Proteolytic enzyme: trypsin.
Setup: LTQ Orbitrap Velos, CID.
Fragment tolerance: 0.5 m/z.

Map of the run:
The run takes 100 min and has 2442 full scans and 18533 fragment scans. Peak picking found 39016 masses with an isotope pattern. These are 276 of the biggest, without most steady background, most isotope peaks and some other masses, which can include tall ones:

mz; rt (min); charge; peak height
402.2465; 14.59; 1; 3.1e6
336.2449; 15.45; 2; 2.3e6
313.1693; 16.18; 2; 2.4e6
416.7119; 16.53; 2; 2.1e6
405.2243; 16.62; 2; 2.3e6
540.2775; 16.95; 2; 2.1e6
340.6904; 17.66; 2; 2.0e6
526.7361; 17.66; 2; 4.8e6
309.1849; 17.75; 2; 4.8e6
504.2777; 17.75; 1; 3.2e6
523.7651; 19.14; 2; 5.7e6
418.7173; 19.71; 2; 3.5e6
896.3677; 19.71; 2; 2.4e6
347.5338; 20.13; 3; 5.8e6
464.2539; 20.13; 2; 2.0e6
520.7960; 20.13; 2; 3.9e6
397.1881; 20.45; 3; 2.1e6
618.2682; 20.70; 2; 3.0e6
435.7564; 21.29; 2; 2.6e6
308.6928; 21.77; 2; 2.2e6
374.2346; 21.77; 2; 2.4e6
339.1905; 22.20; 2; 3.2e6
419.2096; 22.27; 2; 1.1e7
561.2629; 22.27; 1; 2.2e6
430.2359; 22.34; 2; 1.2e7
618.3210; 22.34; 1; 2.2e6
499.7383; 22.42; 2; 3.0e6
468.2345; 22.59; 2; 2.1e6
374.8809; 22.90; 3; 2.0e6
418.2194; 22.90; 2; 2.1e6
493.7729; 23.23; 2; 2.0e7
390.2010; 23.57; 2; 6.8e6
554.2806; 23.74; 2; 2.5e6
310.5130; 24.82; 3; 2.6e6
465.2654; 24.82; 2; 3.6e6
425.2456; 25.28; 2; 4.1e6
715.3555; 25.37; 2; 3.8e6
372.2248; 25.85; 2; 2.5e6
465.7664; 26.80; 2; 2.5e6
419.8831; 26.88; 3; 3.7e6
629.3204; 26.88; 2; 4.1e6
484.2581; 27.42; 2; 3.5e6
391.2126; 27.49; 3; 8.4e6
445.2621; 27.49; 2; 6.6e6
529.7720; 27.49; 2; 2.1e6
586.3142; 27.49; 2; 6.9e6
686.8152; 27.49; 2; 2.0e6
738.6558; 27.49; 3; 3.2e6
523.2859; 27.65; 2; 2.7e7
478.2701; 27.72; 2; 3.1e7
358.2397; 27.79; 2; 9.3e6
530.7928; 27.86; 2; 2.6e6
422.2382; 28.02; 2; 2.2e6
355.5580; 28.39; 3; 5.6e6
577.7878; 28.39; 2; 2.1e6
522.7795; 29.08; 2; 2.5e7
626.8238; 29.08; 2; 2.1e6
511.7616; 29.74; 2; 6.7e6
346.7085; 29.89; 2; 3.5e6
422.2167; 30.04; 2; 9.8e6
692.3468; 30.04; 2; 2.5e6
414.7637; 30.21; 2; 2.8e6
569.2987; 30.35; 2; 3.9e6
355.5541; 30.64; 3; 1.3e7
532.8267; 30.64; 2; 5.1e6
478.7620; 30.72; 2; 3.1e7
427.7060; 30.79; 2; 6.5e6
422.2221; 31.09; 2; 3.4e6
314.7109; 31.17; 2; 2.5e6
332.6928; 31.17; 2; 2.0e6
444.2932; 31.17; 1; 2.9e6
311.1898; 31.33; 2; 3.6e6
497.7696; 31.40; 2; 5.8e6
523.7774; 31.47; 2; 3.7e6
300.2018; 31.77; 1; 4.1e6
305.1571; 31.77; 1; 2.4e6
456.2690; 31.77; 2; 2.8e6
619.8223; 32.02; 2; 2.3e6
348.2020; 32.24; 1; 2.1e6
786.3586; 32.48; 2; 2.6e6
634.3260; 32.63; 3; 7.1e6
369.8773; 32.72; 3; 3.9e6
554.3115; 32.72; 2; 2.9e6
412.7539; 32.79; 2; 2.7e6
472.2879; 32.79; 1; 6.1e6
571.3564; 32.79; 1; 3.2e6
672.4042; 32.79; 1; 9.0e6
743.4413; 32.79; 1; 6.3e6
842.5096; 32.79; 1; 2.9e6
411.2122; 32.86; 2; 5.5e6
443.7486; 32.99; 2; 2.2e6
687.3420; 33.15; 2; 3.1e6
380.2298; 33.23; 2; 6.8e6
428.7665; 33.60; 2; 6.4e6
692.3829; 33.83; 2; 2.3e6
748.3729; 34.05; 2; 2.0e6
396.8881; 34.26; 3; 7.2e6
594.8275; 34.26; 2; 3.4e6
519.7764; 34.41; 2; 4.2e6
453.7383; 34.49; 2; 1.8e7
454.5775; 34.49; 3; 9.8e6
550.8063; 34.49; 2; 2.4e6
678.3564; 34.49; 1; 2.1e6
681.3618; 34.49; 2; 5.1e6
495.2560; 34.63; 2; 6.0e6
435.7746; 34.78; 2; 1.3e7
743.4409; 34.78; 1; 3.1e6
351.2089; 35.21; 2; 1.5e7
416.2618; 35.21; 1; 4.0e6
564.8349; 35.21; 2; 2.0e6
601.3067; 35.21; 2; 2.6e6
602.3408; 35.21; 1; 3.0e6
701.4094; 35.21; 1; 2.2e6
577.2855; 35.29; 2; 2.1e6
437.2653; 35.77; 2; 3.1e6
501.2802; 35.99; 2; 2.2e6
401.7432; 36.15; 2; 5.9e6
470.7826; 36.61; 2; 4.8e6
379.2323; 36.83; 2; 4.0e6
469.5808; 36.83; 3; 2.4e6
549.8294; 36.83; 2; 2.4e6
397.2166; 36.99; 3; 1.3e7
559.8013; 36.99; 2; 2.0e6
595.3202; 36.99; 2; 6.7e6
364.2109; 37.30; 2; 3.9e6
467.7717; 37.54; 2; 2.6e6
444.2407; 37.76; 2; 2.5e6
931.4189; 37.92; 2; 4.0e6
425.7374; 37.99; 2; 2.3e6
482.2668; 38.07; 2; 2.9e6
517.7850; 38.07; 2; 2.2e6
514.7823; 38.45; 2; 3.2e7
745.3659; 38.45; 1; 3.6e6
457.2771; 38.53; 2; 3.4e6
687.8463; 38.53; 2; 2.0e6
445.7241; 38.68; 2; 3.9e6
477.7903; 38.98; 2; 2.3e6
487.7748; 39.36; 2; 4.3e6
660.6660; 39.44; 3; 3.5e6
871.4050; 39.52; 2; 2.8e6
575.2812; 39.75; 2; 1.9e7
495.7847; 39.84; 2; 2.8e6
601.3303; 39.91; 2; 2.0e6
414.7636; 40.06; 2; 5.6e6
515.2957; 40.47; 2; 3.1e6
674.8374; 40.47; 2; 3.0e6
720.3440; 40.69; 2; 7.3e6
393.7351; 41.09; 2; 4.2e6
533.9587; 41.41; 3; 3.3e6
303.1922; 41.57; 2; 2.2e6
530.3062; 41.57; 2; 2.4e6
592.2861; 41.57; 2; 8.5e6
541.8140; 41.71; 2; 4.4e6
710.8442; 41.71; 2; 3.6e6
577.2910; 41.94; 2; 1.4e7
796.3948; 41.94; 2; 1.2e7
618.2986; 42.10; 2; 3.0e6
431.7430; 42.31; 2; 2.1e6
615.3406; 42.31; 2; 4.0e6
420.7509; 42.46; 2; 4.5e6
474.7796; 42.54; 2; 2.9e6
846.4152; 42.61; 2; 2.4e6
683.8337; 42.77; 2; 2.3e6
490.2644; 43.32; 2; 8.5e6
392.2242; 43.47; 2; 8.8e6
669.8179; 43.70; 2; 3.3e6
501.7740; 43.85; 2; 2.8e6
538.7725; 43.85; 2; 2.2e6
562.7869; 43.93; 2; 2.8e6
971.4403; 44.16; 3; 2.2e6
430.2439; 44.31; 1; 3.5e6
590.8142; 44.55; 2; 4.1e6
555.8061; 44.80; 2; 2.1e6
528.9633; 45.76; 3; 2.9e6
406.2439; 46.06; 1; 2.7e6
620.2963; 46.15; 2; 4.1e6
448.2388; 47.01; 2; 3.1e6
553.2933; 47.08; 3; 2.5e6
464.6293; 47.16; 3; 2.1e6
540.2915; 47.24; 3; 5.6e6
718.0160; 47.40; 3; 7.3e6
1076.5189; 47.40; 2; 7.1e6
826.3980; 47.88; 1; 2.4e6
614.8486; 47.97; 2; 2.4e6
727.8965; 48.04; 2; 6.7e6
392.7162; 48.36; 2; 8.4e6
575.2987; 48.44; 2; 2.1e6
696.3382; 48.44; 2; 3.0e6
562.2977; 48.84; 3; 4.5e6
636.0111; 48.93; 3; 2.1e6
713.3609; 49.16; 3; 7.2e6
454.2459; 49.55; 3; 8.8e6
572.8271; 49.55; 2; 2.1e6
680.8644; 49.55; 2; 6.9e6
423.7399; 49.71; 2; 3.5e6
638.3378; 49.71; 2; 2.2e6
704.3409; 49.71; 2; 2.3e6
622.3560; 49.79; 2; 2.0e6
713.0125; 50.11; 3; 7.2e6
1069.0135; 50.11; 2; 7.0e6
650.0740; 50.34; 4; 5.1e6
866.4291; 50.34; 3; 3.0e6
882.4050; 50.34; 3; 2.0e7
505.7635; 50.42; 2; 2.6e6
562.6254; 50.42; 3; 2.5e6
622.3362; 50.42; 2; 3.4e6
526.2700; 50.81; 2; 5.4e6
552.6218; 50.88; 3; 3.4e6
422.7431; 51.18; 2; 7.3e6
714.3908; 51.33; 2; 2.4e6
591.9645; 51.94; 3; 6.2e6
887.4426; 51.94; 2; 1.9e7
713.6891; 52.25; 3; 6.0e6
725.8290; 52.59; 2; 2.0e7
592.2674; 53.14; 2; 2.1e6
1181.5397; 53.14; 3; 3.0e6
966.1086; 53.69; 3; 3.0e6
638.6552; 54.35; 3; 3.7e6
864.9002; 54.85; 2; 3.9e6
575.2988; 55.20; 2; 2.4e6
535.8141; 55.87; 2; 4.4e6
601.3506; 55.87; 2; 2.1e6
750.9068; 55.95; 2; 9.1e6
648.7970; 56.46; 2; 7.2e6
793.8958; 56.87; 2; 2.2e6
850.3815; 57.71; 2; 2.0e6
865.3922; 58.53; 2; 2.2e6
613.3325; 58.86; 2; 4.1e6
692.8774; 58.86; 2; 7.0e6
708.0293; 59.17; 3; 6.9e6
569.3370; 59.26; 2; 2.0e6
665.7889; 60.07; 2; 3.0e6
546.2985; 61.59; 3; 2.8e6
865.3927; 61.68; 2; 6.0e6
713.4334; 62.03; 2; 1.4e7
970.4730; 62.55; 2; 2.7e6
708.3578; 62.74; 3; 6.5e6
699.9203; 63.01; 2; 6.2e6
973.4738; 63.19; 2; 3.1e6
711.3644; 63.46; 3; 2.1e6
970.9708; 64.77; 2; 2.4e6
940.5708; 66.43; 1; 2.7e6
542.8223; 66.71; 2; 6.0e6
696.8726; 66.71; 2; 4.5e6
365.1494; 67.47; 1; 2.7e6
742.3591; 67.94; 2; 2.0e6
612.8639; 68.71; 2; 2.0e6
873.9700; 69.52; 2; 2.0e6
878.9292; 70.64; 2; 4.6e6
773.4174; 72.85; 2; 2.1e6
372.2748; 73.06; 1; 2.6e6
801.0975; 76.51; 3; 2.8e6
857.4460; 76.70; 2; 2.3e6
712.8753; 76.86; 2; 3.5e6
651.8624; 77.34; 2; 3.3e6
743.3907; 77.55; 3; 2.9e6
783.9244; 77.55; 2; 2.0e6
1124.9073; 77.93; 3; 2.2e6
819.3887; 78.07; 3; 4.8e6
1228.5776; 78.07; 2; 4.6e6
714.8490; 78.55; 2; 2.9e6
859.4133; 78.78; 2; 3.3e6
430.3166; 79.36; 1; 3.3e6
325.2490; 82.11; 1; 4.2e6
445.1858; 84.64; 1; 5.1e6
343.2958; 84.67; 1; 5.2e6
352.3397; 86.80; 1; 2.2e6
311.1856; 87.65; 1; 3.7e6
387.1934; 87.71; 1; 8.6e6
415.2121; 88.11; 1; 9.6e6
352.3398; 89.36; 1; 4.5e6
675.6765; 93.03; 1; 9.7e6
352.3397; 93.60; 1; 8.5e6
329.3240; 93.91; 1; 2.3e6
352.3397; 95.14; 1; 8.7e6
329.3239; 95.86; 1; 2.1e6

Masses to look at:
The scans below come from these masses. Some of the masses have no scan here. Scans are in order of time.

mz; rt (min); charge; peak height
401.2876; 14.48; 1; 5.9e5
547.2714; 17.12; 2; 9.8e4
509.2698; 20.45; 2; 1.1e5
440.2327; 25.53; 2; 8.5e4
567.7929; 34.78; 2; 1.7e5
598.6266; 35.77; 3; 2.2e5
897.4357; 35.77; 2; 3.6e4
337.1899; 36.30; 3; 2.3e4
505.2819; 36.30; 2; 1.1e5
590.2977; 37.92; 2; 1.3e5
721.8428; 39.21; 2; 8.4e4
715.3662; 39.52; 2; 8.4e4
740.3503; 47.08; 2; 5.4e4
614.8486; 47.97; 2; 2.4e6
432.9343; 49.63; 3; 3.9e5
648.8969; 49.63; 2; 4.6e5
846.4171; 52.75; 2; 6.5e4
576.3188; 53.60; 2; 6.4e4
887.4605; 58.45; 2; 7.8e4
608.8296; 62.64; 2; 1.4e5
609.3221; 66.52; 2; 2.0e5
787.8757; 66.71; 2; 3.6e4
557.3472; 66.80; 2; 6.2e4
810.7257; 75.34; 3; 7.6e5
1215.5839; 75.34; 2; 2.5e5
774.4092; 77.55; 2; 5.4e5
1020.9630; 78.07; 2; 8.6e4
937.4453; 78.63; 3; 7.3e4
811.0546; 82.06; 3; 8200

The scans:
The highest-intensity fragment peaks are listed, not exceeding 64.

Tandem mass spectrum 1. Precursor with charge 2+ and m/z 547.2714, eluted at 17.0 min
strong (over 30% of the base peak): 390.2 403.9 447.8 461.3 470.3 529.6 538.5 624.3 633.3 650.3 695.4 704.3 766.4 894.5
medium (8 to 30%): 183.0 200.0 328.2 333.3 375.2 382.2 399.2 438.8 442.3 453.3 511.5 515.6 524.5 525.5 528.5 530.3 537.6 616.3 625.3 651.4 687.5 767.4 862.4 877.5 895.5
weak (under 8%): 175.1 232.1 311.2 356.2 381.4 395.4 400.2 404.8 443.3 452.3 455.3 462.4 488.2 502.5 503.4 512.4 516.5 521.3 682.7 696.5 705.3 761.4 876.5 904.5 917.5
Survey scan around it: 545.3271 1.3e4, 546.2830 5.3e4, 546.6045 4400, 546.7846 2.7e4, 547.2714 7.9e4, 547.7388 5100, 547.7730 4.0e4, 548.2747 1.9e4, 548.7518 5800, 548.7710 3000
Candidate: AQQAAYAGTGR (almost certain, 99%)
Fragment assignments: 175.1 = y1; 183.0 = b2-NH3; 200.0 = b2; 232.1 = y2; 311.2 = b3-NH3; 328.2 = b3; 333.3 = y3; 382.2 = b4-NH3; 390.2 = y4; 399.2 = b4; 400.2 = b4 13C; 442.3 = a5; 447.8 = y9++; 452.3 = b5-H2O; 453.3 = b5-NH3; 461.3 = y5; 462.4 = y5 13C; 470.3 = b5; 538.5 = precursor-H2O++; 616.3 = b6-NH3; 624.3 = y6; 625.3 = y6 13C; 633.3 = b6; 695.4 = y7; 696.5 = y7 13C; 704.3 = b7; 705.3 = b7 13C; 761.4 = b8; 766.4 = y8; 767.4 = y8 13C; 862.4 = b9; 876.5 = y9-H2O; 877.5 = y9-NH3; 894.5 = y9; 895.5 = y9 13C

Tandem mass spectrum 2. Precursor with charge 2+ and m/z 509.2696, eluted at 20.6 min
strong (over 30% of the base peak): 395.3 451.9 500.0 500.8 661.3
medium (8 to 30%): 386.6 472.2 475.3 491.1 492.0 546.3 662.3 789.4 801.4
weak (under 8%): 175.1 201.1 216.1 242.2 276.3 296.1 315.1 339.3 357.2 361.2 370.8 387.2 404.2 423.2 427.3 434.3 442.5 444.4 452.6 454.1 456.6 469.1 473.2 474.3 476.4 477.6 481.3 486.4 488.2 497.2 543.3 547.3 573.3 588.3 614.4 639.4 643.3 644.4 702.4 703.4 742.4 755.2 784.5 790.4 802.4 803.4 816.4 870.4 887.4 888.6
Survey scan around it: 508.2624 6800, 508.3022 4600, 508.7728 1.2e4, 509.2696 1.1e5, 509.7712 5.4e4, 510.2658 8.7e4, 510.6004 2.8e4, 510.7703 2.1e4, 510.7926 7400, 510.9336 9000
Candidate: DIKDAAQTR (almost certain, 99%)
Fragment assignments: 175.1 = y1; 201.1 = a2; 276.3 = y2; 357.2 = b3; 387.2 = y3-NH3; 395.3 = y7++; 404.2 = y3; 451.9 = y8++; 454.1 = b4-H2O; 472.2 = b4; 473.2 = b4 13C; 475.3 = y4; 476.4 = y4 13C; 500.0 = precursor-H2O++; 543.3 = b5; 546.3 = y5; 547.3 = y5 13C; 661.3 = y6; 662.3 = y6 13C; 742.4 = b7; 789.4 = y7; 790.4 = y7 13C

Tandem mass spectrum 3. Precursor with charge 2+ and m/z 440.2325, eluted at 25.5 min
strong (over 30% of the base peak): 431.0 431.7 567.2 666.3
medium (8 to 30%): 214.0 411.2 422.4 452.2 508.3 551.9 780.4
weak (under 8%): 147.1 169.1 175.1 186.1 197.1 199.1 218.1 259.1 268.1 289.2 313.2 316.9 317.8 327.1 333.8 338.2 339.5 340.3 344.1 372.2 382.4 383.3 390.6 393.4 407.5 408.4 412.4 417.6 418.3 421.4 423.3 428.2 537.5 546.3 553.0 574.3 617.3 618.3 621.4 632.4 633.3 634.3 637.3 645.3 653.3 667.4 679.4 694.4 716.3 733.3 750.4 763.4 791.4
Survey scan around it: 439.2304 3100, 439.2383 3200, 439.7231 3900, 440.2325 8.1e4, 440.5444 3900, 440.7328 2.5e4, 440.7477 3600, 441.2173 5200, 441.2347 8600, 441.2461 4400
Candidate: VNVDYAAK (almost certain, 99%)
Fragment assignments: 147.1 = y1; 186.1 = a2; 197.1 = b2-NH3; 214.0 = b2; 218.1 = y2; 289.2 = y3; 313.2 = b3; 390.6 = y7++; 411.2 = b4-NH3; 412.4 = b4-NH3 13C; 428.2 = b4; 431.0 = precursor-H2O++; 452.2 = y4; 567.2 = y5; 574.3 = b5-NH3; 645.3 = b6-NH3; 666.3 = y6; 667.4 = y6 13C; 716.3 = b7-NH3; 733.3 = b7; 763.4 = y7-NH3; 780.4 = y7

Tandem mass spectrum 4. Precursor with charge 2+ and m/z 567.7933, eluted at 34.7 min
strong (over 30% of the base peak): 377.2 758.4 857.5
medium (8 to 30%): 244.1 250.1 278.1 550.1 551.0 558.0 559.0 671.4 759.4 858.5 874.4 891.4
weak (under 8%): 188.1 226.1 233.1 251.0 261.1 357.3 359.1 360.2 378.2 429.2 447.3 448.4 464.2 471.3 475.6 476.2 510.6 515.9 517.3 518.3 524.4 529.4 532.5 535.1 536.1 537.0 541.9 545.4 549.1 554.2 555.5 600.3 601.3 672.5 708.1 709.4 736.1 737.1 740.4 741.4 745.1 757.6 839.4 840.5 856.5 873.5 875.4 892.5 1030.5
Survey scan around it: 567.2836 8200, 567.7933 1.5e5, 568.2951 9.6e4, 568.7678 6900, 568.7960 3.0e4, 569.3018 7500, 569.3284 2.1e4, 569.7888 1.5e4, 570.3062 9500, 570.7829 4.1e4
Candidate: NYVSAENLPK (almost certain, 99%)
Fragment assignments: 244.1 = y2; 250.1 = a2; 261.1 = b2-NH3; 278.1 = b2; 357.3 = y3; 359.1 = b3-H2O; 377.2 = b3; 378.2 = b3 13C; 447.3 = b4-NH3; 464.2 = b4; 471.3 = y4; 517.3 = b5-H2O; 559.0 = precursor-H2O++; 600.3 = y5; 601.3 = y5 13C; 671.4 = y6; 672.5 = y6 13C; 740.4 = y7-H2O; 758.4 = y7; 759.4 = y7 13C; 839.4 = y8-H2O; 857.5 = y8; 858.5 = y8 13C; 874.4 = b8-NH3; 875.4 = b8-NH3 13C; 891.4 = b8; 892.5 = b8 13C

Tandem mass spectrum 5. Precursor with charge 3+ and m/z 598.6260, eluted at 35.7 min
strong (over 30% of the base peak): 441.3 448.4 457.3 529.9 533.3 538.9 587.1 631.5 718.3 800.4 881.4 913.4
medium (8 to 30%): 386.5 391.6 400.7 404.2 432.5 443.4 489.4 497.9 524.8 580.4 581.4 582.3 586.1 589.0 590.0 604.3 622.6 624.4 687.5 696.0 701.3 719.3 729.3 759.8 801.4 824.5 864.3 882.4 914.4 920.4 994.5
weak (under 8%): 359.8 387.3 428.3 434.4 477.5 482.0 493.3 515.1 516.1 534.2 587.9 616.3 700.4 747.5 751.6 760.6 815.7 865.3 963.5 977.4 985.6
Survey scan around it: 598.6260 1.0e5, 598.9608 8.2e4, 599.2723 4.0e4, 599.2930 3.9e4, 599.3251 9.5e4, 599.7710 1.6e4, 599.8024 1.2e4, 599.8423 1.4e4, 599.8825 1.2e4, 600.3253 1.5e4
Candidate: TGERGDIALYNAEQEK (almost certain, 99%)
Fragment assignments: 359.8 = y6++; 400.7 = b8++; 404.2 = y3; 441.3 = y7++; 448.4 = b9-H2O++; 457.3 = b9++; 497.9 = y8++; 529.9 = b10-H2O++; 533.3 = y4; 534.2 = y4 13C; 538.9 = b10++; 604.3 = y5; 616.3 = b6; 631.5 = b12++; 696.0 = b13++; 700.4 = y6-H2O; 701.3 = y6-NH3 or a7; 718.3 = y6; 719.3 = y6 13C; 729.3 = b7; 759.8 = b14++; 800.4 = b8; 801.4 = b8 13C; 824.5 = b15++; 864.3 = y7-NH3; 865.3 = y7-NH3 13C; 881.4 = y7; 882.4 = y7 13C; 913.4 = b9; 914.4 = b9 13C; 994.5 = y8

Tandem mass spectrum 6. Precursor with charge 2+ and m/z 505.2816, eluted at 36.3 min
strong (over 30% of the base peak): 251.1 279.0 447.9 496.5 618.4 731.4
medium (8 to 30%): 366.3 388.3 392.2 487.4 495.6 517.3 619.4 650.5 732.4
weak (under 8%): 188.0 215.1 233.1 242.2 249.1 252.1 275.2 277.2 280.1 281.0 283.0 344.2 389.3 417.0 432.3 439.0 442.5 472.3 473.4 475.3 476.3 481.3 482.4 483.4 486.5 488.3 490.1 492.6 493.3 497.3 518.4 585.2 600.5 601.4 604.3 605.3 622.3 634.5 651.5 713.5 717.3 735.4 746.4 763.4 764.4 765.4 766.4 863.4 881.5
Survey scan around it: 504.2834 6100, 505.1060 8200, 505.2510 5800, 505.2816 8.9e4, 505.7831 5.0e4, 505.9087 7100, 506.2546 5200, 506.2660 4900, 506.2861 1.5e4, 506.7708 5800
Candidate: DYITELKK (almost certain, 98%)
Fragment assignments: 251.1 = a2; 275.2 = y2; 279.0 = b2; 366.3 = y6++; 388.3 = y3; 389.3 = y3 13C; 392.2 = b3; 447.9 = y7++; 493.3 = b4; 496.5 = precursor-H2O++; 517.3 = y4; 518.4 = y4 13C; 600.5 = y5-H2O; 604.3 = b5-H2O; 605.3 = b5-H2O 13C; 618.4 = y5; 619.4 = y5 13C; 622.3 = b5; 713.5 = y6-H2O; 717.3 = b6-H2O; 731.4 = y6; 732.4 = y6 13C; 735.4 = b6; 863.4 = b7

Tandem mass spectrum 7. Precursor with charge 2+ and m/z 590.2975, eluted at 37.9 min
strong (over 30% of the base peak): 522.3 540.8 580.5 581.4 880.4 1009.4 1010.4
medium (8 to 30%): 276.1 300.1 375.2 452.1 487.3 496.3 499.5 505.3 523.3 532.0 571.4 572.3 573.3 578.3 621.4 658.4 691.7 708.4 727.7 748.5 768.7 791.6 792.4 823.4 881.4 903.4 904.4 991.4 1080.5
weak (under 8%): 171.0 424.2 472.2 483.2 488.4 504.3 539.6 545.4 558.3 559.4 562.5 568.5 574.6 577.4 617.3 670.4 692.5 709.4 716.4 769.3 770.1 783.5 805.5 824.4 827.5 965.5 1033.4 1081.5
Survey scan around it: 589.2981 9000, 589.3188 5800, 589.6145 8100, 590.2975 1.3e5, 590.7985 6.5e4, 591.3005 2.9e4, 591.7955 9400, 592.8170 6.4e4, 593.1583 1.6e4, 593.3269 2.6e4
Candidate: VAEGDSVFVEK (almost certain, 99%)
Fragment assignments: 171.0 = b2; 276.1 = y2; 300.1 = b3; 375.2 = y3; 472.2 = b5; 496.3 = y9-H2O++; 505.3 = y9++; 522.3 = y4; 523.3 = y4 13C; 540.8 = y10++; 621.4 = y5; 658.4 = b7; 708.4 = y6; 709.4 = y6 13C; 823.4 = y7; 824.4 = y7 13C; 880.4 = y8; 881.4 = y8 13C; 991.4 = y9-H2O; 1009.4 = y9; 1010.4 = y9 13C; 1033.4 = b10; 1080.5 = y10; 1081.5 = y10 13C

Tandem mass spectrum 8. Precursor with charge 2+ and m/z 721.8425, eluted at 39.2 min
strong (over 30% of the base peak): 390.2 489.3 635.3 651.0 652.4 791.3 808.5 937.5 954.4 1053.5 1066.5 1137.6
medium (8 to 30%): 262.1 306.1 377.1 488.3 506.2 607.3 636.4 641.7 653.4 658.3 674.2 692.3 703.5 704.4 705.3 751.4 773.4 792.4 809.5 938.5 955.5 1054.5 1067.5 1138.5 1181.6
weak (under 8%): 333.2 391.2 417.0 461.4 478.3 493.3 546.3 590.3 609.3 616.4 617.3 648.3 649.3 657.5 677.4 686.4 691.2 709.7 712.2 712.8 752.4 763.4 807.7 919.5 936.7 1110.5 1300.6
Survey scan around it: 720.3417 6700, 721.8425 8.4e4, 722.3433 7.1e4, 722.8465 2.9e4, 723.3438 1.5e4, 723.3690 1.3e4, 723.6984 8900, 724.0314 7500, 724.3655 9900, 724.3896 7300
Candidate: AAYAEEGVYVGADK (almost certain, 99%)
Fragment assignments: 262.1 = y2; 306.1 = b3; 333.2 = y3; 377.1 = b4; 390.2 = y4; 391.2 = y4 13C; 478.3 = a5; 488.3 = b5-H2O; 489.3 = y5; 506.2 = b5; 607.3 = a6; 617.3 = b6-H2O; 635.3 = b6; 636.4 = b6 13C; 651.0 = y12++; 652.4 = y6; 653.4 = y6 13C; 677.4 = y13-H2O++; 686.4 = y13++; 692.3 = b7; 712.8 = precursor-H2O++; 751.4 = y7; 752.4 = y7 13C; 763.4 = a8; 773.4 = b8-H2O; 791.3 = b8; 792.4 = b8 13C; 808.5 = y8; 809.5 = y8 13C; 919.5 = y9-H2O; 937.5 = y9; 938.5 = y9 13C; 954.4 = b9; 955.5 = b9 13C; 1053.5 = b10; 1054.5 = b10 13C; 1066.5 = y10; 1067.5 = y10 13C; 1110.5 = b11; 1137.6 = y11; 1138.5 = y11 13C; 1181.6 = b12; 1300.6 = y12

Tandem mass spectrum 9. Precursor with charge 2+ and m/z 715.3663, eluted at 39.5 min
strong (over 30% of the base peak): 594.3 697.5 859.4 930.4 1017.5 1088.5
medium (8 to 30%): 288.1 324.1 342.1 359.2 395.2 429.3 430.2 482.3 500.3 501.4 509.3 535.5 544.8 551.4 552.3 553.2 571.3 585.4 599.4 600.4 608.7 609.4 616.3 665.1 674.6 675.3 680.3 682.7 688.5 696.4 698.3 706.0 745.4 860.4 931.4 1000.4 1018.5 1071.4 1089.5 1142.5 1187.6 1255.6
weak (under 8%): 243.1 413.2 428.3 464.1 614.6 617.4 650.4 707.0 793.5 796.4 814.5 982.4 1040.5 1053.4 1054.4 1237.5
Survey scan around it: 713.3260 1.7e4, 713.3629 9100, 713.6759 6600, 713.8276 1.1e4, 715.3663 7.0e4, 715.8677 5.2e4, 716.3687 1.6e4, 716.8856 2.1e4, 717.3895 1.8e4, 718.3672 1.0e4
Candidate: EIVASANEDAAAIR (almost certain, 99%)
Fragment assignments: 243.1 = b2; 288.1 = y2; 324.1 = b3-H2O; 342.1 = b3; 359.2 = y3; 395.2 = b4-H2O; 430.2 = y4; 482.3 = b5-H2O; 500.3 = b5; 501.4 = y5; 509.3 = y10++; 544.8 = y11++; 553.2 = b6-H2O; 571.3 = b6; 594.3 = y12++; 616.3 = y6; 617.4 = y6 13C; 745.4 = y7; 796.4 = b8-H2O; 814.5 = b8; 859.4 = y8; 860.4 = y8 13C; 930.4 = y9; 931.4 = y9 13C; 982.4 = b10-H2O; 1000.4 = b10; 1017.5 = y10; 1018.5 = y10 13C; 1053.4 = b11-H2O; 1071.4 = b11; 1088.5 = y11; 1089.5 = y11 13C; 1142.5 = b12; 1187.6 = y12; 1237.5 = b13-H2O; 1255.6 = b13

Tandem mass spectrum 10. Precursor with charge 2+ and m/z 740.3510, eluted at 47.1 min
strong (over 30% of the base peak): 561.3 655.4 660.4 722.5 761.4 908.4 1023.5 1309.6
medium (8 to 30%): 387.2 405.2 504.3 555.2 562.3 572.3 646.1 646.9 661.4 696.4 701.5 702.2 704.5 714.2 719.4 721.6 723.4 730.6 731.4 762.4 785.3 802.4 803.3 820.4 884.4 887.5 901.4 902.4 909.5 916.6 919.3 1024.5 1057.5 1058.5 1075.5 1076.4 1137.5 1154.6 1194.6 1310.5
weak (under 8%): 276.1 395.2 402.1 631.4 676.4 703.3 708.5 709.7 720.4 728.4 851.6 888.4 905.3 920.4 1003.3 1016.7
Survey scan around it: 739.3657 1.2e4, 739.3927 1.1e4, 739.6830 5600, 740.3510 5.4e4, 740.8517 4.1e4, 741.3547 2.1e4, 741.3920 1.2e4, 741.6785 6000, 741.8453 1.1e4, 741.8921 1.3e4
Candidate: AVDGNDFTVGVEEK (almost certain, 99%)
Fragment assignments: 276.1 = y2; 387.2 = y3-H2O; 405.2 = y3; 504.3 = y4; 555.2 = b6-NH3; 561.3 = y5; 562.3 = y5 13C; 572.3 = b6; 655.4 = y12++; 660.4 = y6; 661.4 = y6 13C; 702.2 = b7-NH3; 703.3 = b7-NH3 13C; 719.4 = b7; 720.4 = b7 13C; 731.4 = precursor-H2O++; 761.4 = y7; 762.4 = y7 13C; 803.3 = b8-NH3; 820.4 = b8; 901.4 = b9-H2O; 908.4 = y8; 909.5 = y8 13C; 919.3 = b9; 920.4 = b9 13C; 1023.5 = y9; 1024.5 = y9 13C; 1057.5 = b11-H2O; 1075.5 = b11; 1076.4 = b11 13C; 1137.5 = y10; 1194.6 = y11; 1309.6 = y12; 1310.5 = y12 13C

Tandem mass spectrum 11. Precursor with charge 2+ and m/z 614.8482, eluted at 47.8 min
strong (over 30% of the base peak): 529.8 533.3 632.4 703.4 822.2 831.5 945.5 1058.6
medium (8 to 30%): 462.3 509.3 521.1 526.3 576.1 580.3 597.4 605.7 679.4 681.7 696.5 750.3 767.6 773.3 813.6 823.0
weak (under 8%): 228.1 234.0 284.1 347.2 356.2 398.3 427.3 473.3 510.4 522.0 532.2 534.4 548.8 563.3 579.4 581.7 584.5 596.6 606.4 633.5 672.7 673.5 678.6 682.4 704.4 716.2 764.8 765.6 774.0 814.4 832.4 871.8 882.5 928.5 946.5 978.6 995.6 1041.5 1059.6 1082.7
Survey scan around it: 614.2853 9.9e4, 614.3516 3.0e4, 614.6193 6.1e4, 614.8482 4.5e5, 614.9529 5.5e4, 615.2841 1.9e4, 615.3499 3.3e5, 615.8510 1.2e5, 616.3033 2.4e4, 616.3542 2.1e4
Candidate: AVLNQAVADLSK (almost certain, 99%)
Fragment assignments: 234.0 = y2; 284.1 = b3; 347.2 = y3; 398.3 = b4; 462.3 = y4; 473.3 = y9++; 509.3 = b5-NH3; 510.4 = b5-NH3 13C; 526.3 = b5; 529.8 = y10++; 533.3 = y5; 534.4 = y5 13C; 580.3 = b6-NH3; 597.4 = b6; 605.7 = precursor-H2O++; 632.4 = y6; 633.5 = y6 13C; 679.4 = b7-NH3; 696.5 = b7; 703.4 = y7; 704.4 = y7 13C; 767.6 = b8; 831.5 = y8; 832.4 = y8 13C; 882.5 = b9; 928.5 = y9-NH3; 945.5 = y9; 946.5 = y9 13C; 978.6 = b10-NH3; 995.6 = b10; 1041.5 = y10-NH3; 1058.6 = y10; 1059.6 = y10 13C; 1082.7 = b11

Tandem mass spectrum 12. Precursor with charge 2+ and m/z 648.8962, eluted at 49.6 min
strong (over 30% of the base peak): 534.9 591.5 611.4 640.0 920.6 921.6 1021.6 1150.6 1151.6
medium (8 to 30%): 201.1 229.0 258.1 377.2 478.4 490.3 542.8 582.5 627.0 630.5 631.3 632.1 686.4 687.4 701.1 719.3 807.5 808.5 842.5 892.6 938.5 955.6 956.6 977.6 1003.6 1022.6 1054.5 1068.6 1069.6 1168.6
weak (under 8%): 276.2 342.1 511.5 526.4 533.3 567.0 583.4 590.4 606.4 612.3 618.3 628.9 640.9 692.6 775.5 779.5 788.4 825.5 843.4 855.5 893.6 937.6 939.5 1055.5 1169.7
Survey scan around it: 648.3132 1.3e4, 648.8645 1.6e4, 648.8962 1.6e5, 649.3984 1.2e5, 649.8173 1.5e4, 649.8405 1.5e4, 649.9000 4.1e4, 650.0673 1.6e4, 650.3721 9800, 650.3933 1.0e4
Candidate: DIILRPVITEK (almost certain, 99%)
Fragment assignments: 201.1 = a2; 229.0 = b2; 258.1 = y2-H2O; 276.2 = y2; 342.1 = b3; 377.2 = y3; 478.4 = y8++; 490.3 = y4; 534.9 = y9++; 582.5 = y10-H2O++; 591.5 = y10++; 611.4 = b5; 612.3 = b5 13C; 640.0 = precursor-H2O++; 686.4 = y6; 687.4 = y6 13C; 779.5 = a7; 807.5 = b7; 808.5 = b7 13C; 825.5 = y7-NH3; 842.5 = y7; 843.4 = y7 13C; 892.6 = a8; 920.6 = b8; 921.6 = b8 13C; 937.6 = y8-H2O; 938.5 = y8-NH3; 939.5 = y8-NH3 13C; 955.6 = y8; 956.6 = y8 13C; 1003.6 = b9-H2O; 1021.6 = b9; 1022.6 = b9 13C; 1068.6 = y9; 1069.6 = y9 13C; 1150.6 = b10; 1151.6 = b10 13C

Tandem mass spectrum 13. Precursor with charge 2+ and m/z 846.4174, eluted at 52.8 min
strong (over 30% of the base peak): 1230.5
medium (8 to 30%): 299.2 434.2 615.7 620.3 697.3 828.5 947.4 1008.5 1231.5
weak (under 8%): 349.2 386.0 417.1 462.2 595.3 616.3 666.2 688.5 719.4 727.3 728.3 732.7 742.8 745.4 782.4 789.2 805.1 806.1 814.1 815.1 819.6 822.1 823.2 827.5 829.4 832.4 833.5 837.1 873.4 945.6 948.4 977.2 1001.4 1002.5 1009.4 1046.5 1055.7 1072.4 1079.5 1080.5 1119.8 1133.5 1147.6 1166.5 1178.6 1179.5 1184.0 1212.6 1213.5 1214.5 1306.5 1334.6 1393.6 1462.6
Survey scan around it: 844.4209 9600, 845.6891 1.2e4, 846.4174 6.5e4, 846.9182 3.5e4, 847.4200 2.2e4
Candidate: INAYPSVDLVM[Oxidation]DKPN (almost certain, 99%)
Fragment assignments: 299.2 = b3; 434.2 = a4; 462.2 = b4; 615.7 = y11++; 620.3 = y5; 697.3 = y12++; 719.4 = y6; 727.3 = b7-H2O; 728.3 = b7-NH3; 745.4 = b7; 947.4 = y8; 948.4 = y8 13C; 1046.5 = y9; 1072.4 = b10; 1133.5 = y10; 1212.6 = y11-H2O; 1213.5 = y11-NH3; 1214.5 = y11-NH3 13C; 1230.5 = y11; 1231.5 = y11 13C; 1334.6 = b12; 1393.6 = y12; 1462.6 = b13

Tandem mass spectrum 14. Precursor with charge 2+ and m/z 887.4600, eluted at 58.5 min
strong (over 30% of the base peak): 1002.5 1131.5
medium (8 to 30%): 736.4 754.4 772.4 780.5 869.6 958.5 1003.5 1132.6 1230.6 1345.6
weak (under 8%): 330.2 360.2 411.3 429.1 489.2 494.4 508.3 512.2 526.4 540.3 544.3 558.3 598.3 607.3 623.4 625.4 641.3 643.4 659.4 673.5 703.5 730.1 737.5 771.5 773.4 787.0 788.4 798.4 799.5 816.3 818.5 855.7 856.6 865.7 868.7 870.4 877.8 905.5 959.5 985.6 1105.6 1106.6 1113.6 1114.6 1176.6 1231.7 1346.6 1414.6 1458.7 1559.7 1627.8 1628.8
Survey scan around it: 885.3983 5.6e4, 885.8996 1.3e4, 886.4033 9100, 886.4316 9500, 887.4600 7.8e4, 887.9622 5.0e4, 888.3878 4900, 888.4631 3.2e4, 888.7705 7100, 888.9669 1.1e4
Candidate: TITVEVEPSDTIENVK (almost certain, 99%)
Fragment assignments: 360.2 = y3; 489.2 = y4; 526.4 = b5-H2O; 544.3 = b5; 625.4 = b6-H2O; 643.4 = b6; 703.5 = y6; 754.4 = b7-H2O; 772.4 = b7; 773.4 = b7 13C; 780.5 = y14++; 818.5 = y7; 869.6 = b8; 870.4 = b8 13C; 985.6 = y9-NH3; 1002.5 = y9; 1003.5 = y9 13C; 1113.6 = y10-H2O; 1131.5 = y10; 1132.6 = y10 13C; 1230.6 = y11; 1231.7 = y11 13C; 1414.6 = b13; 1458.7 = y13; 1559.7 = y14; 1627.8 = b15; 1628.8 = b15 13C

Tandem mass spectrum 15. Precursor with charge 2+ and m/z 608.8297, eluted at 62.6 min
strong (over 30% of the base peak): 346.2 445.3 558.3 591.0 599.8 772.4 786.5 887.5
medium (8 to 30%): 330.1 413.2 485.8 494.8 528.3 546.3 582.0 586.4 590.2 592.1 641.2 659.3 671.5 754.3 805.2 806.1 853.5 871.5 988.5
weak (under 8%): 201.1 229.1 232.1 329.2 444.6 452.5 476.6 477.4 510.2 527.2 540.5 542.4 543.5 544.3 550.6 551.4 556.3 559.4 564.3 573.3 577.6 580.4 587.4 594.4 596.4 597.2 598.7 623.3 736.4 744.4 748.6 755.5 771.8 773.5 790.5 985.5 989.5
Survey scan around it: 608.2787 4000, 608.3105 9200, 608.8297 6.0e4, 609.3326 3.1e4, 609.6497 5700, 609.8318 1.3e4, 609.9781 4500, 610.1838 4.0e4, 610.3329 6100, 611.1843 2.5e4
Candidate: DLTTDLIVNGR (almost certain, 99%)
Fragment assignments: 201.1 = a2; 229.1 = b2; 232.1 = y2; 329.2 = y3-NH3; 330.1 = b3; 346.2 = y3; 413.2 = b4-H2O; 445.3 = y4; 485.8 = y9-H2O++; 494.8 = y9++; 528.3 = b5-H2O; 546.3 = b5; 551.4 = y10++; 558.3 = y5; 559.4 = y5 13C; 599.8 = precursor-H2O++; 641.2 = b6-H2O; 659.3 = b6; 671.5 = y6; 744.4 = a7; 754.3 = b7-H2O; 755.5 = b7-H2O 13C; 772.4 = b7; 773.5 = b7 13C; 786.5 = y7; 853.5 = b8-H2O; 871.5 = b8; 887.5 = y8; 985.5 = b9; 988.5 = y9; 989.5 = y9 13C

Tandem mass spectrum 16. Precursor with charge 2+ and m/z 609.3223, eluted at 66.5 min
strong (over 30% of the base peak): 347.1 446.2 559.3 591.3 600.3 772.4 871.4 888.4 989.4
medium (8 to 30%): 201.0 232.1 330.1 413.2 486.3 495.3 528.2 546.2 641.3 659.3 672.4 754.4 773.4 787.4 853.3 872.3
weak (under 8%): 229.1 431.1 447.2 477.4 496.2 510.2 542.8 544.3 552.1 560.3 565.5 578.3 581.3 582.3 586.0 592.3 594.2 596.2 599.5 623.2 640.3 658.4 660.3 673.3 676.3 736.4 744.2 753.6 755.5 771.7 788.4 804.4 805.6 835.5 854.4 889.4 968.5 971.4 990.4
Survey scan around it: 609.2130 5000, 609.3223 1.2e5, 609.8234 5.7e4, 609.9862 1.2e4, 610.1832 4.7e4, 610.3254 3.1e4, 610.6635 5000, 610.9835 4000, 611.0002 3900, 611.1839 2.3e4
Relative to scan 15, the neutral mass is about 0.99 Da heavier. The peaks in common include scan 15's b2, b3, b5, b6, b7, b8 and y2.
Candidate: DLTTDLIVN[Deamidated]GR (almost certain, 98%)
Fragment assignments: 201.0 = a2; 229.1 = b2; 232.1 = y2; 330.1 = b3; 347.1 = y3; 413.2 = b4-H2O; 431.1 = b4; 446.2 = y4; 447.2 = y4 13C; 486.3 = y9-H2O++; 495.3 = y9++; 528.2 = b5-H2O; 546.2 = b5; 559.3 = y5; 560.3 = y5 13C; 600.3 = precursor-H2O++; 641.3 = b6-H2O; 659.3 = b6; 660.3 = b6 13C; 672.4 = y6; 673.3 = y6 13C; 754.4 = b7-H2O; 755.5 = b7-H2O 13C; 772.4 = b7; 773.4 = b7 13C; 787.4 = y7; 788.4 = y7 13C; 853.3 = b8-H2O; 854.4 = b8-H2O 13C; 871.4 = b8; 872.3 = b8 13C; 888.4 = y8; 889.4 = y8 13C; 968.5 = b9-H2O; 971.4 = y9-H2O; 989.4 = y9; 990.4 = y9 13C

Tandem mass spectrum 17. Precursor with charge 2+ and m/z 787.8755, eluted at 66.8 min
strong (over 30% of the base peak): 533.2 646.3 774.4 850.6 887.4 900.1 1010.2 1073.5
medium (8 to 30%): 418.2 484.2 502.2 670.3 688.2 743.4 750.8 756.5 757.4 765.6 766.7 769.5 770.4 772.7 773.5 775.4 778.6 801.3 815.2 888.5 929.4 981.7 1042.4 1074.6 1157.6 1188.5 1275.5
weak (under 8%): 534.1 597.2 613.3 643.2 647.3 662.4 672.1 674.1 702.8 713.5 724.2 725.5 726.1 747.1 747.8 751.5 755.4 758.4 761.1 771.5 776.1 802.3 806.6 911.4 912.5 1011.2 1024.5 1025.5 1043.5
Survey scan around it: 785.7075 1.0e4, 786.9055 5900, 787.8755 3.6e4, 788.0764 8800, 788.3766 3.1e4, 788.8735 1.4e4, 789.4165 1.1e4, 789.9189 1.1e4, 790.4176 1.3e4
Candidate: LGESDWLQIDQDR (almost certain, 99%)
Fragment assignments: 418.2 = y3; 484.2 = b5-H2O; 502.2 = b5; 533.2 = y4; 534.1 = y4 13C; 646.3 = y5; 647.3 = y5 13C; 670.3 = b6-H2O; 688.2 = b6; 702.8 = y11++; 757.4 = y6-NH3; 758.4 = y6-NH3 13C; 774.4 = y6; 775.4 = y6 13C; 801.3 = b7; 802.3 = b7 13C; 887.4 = y7; 888.5 = y7 13C; 911.4 = b8-H2O; 912.5 = b8-NH3; 929.4 = b8; 1024.5 = b9-H2O; 1042.4 = b9; 1043.5 = b9 13C; 1073.5 = y8; 1074.6 = y8 13C; 1157.6 = b10; 1188.5 = y9; 1275.5 = y10

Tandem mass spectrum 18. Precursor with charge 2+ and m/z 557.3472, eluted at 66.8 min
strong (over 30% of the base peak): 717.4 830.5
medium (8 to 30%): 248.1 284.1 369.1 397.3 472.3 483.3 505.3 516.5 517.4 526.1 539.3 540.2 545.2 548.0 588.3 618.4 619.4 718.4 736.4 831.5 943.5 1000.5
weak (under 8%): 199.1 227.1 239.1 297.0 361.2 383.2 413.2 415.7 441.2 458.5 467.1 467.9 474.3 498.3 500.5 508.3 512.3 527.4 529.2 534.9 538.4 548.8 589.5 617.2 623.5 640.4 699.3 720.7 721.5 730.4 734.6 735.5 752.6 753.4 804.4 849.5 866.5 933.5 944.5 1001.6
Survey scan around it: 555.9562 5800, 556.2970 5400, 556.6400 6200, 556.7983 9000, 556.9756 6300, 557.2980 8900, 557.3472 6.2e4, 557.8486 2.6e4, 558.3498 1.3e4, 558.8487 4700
Candidate: IGIIENLLTK (almost certain, 99%)
Fragment assignments: 248.1 = y2; 284.1 = b3; 361.2 = y3; 397.3 = b4; 415.7 = y7++; 472.3 = y8++; 474.3 = y4; 498.3 = a5; 508.3 = b5-H2O; 526.1 = b5; 588.3 = y5; 589.5 = y5 13C; 640.4 = b6; 699.3 = y6-H2O; 717.4 = y6; 718.4 = y6 13C; 736.4 = b7-NH3; 753.4 = b7; 830.5 = y7; 831.5 = y7 13C; 849.5 = b8-NH3; 866.5 = b8; 943.5 = y8; 944.5 = y8 13C; 1000.5 = y9; 1001.6 = y9 13C

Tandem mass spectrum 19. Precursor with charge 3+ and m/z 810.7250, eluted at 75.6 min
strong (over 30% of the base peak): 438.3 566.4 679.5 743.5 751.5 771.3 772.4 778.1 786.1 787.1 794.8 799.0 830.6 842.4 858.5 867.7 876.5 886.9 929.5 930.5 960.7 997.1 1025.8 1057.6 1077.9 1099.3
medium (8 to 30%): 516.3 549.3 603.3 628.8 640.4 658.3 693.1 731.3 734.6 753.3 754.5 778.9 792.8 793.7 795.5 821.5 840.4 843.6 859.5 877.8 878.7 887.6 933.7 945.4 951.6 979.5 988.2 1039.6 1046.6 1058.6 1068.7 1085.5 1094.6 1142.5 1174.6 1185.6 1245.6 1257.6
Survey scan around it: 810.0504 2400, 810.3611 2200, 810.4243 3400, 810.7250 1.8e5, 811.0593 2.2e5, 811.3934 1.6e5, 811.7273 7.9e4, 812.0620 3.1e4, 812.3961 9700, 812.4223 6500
Candidate: FESFFLSSTQAQQSYLQGFSK (almost certain, 99%)
Fragment assignments: 438.3 = y4; 549.3 = y5-NH3; 566.4 = y5; 628.8 = y11++; 640.4 = b5-H2O; 658.3 = b5; 679.5 = y6; 693.1 = y12++; 734.6 = y13-H2O++; 743.5 = y13++; 751.5 = b13++; 771.3 = b6; 772.4 = b6 13C; 786.1 = b14-H2O++; 787.1 = y14++; 794.8 = b14++; 830.6 = y15++; 840.4 = b7-H2O; 842.4 = y7; 843.6 = y7 13C; 858.5 = b7; 859.5 = b7 13C; 867.7 = b15-H2O++; 876.5 = b15++; 886.9 = y16++; 929.5 = y8; 930.5 = y8 13C; 945.4 = b8; 960.7 = y17++; 988.2 = b17-H2O++; 997.1 = b17++; 1025.8 = b18++; 1039.6 = y9-H2O; 1046.6 = b9; 1057.6 = y9; 1058.6 = y9 13C; 1068.7 = y19-H2O++; 1077.9 = y19++; 1099.3 = b19++; 1142.5 = b20++ or y20++; 1174.6 = b10; 1185.6 = y10; 1245.6 = b11

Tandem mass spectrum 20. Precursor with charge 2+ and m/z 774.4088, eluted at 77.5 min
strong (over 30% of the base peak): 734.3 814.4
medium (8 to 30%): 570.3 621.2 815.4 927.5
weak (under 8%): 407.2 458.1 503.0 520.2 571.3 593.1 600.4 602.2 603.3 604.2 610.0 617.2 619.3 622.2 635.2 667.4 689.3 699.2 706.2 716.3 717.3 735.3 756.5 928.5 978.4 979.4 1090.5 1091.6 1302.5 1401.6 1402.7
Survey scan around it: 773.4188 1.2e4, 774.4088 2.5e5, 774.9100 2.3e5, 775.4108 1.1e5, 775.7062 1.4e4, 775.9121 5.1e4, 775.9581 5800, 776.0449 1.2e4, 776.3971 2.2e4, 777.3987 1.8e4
Candidate: DVDQYIPFPNLVK (almost certain, 99%)
Fragment assignments: 458.1 = b4; 570.3 = y5; 571.3 = y5 13C; 604.2 = b5-NH3; 621.2 = b5; 622.2 = b5 13C; 706.2 = a6; 716.3 = b6-H2O; 734.3 = b6; 735.3 = b6 13C; 814.4 = y7; 815.4 = y7 13C; 927.5 = y8; 928.5 = y8 13C; 978.4 = b8; 979.4 = b8 13C; 1090.5 = y9; 1091.6 = y9 13C; 1401.6 = b12; 1402.7 = b12 13C

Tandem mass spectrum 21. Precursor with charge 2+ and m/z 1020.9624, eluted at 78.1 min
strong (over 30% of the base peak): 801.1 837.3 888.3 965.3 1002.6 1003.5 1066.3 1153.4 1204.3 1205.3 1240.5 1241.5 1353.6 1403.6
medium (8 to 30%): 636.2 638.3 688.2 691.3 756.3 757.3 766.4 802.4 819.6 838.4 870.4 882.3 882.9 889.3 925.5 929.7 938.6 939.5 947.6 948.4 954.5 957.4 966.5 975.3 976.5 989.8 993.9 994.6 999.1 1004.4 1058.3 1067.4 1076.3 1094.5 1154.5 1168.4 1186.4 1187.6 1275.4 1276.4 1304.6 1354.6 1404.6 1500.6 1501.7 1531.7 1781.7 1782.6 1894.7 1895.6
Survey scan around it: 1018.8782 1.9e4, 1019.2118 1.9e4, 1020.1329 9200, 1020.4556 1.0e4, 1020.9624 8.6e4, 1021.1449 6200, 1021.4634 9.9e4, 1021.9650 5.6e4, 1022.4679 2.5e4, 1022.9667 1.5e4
Candidate: YDDFFLSSTQAQQSYLQ (almost certain, 99%)
Fragment assignments: 638.3 = y5; 688.2 = b5; 766.4 = y6; 801.1 = b6; 837.3 = y7; 838.4 = y7 13C; 870.4 = b7-H2O; 888.3 = b7; 889.3 = b7 13C; 957.4 = b8-H2O; 965.3 = y8; 966.5 = y8 13C; 975.3 = b8; 976.5 = b8 13C; 1058.3 = b9-H2O; 1066.3 = y9; 1067.4 = y9 13C; 1076.3 = b9; 1153.4 = y10; 1154.5 = y10 13C; 1186.4 = b10-H2O; 1187.6 = b10-H2O 13C; 1204.3 = b10; 1205.3 = b10 13C; 1240.5 = y11; 1241.5 = y11 13C; 1275.4 = b11; 1276.4 = b11 13C; 1353.6 = y12; 1354.6 = y12 13C; 1403.6 = b12; 1404.6 = b12 13C; 1500.6 = y13; 1501.7 = y13 13C; 1781.7 = b15; 1782.6 = b15 13C; 1894.7 = b16; 1895.6 = b16 13C

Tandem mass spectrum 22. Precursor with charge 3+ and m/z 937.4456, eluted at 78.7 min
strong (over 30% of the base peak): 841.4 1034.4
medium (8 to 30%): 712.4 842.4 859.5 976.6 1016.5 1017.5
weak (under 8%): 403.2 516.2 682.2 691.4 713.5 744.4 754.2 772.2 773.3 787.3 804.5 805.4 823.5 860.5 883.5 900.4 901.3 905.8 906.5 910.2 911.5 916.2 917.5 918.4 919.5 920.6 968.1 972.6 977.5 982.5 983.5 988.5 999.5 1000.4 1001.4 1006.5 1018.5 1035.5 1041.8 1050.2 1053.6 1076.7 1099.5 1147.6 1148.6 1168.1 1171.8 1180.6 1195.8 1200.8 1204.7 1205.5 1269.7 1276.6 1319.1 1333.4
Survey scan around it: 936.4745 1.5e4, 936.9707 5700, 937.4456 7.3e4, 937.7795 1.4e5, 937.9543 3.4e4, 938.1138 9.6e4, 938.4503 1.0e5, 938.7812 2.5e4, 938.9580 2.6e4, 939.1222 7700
Candidate: EATGNDALEVFETAM[Oxidation]ENIM[Oxidation]PVLEVR (almost certain, 99%)
Fragment assignments: 403.2 = y3; 516.2 = y4; 712.4 = y6; 713.5 = y6 13C; 841.4 = y7-H2O; 859.5 = y7; 860.5 = y7 13C; 901.3 = b9; 972.6 = y8; 976.6 = b18++; 982.5 = b10-H2O; 983.5 = b10-H2O 13C; 1000.4 = b10; 1001.4 = b10 13C; 1076.7 = y18++; 1147.6 = b11; 1148.6 = b11 13C; 1276.6 = b12

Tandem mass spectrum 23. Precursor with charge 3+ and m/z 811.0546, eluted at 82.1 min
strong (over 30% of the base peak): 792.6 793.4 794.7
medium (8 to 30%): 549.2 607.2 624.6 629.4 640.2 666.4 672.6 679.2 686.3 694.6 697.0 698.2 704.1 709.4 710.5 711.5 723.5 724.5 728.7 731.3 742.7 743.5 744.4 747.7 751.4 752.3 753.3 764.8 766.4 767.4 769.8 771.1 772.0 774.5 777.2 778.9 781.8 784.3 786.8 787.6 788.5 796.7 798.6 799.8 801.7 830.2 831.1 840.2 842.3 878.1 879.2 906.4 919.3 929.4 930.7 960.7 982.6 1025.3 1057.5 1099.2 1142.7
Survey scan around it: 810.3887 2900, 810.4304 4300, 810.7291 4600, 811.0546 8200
Candidate: FESFFLSSTQAQQSYLQGFSK as its M+1 isotope (about even, 60%) or FESFFLSSTQAQ[Deamidated]QSYLQGFSK (less likely, 5%)
Fragment assignments for the first candidate: 679.2 = y6; 743.5 = y13++; 751.4 = b13++; 786.8 = y14++; 842.3 = y7; 929.4 = y8; 960.7 = y17++; 1057.5 = y9; 1099.2 = b19++

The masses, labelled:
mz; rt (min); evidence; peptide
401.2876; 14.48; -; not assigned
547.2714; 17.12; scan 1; AQQAAYAGTGR
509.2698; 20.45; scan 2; DIKDAAQTR
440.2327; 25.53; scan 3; VNVDYAAK
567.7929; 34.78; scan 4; NYVSAENLPK
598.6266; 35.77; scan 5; TGERGDIALYNAEQEK
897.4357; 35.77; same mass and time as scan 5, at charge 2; TGERGDIALYNAEQEK
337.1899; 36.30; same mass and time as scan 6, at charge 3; DYITELKK
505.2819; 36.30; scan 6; DYITELKK
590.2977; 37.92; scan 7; VAEGDSVFVEK
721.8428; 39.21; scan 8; AAYAEEGVYVGADK
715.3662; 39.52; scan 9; EIVASANEDAAAIR
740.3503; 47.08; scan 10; AVDGNDFTVGVEEK
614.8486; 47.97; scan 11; AVLNQAVADLSK
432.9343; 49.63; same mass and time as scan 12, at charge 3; DIILRPVITEK
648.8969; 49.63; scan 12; DIILRPVITEK
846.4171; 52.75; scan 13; INAYPSVDLVM[Oxidation]DKPN
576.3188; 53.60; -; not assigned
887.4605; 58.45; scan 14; TITVEVEPSDTIENVK
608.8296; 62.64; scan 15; DLTTDLIVNGR
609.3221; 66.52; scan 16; DLTTDLIVN[Deamidated]GR
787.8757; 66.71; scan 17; LGESDWLQIDQDR
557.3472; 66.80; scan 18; IGIIENLLTK
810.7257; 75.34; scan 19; FESFFLSSTQAQQSYLQGFSK
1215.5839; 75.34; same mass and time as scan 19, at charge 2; FESFFLSSTQAQQSYLQGFSK
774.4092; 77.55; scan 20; DVDQYIPFPNLVK
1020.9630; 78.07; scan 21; YDDFFLSSTQAQQSYLQ
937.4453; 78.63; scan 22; EATGNDALEVFETAM[Oxidation]ENIM[Oxidation]PVLEVR
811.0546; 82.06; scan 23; FESFFLSSTQAQQSYLQGFSK as its M+1 isotope (uncertain)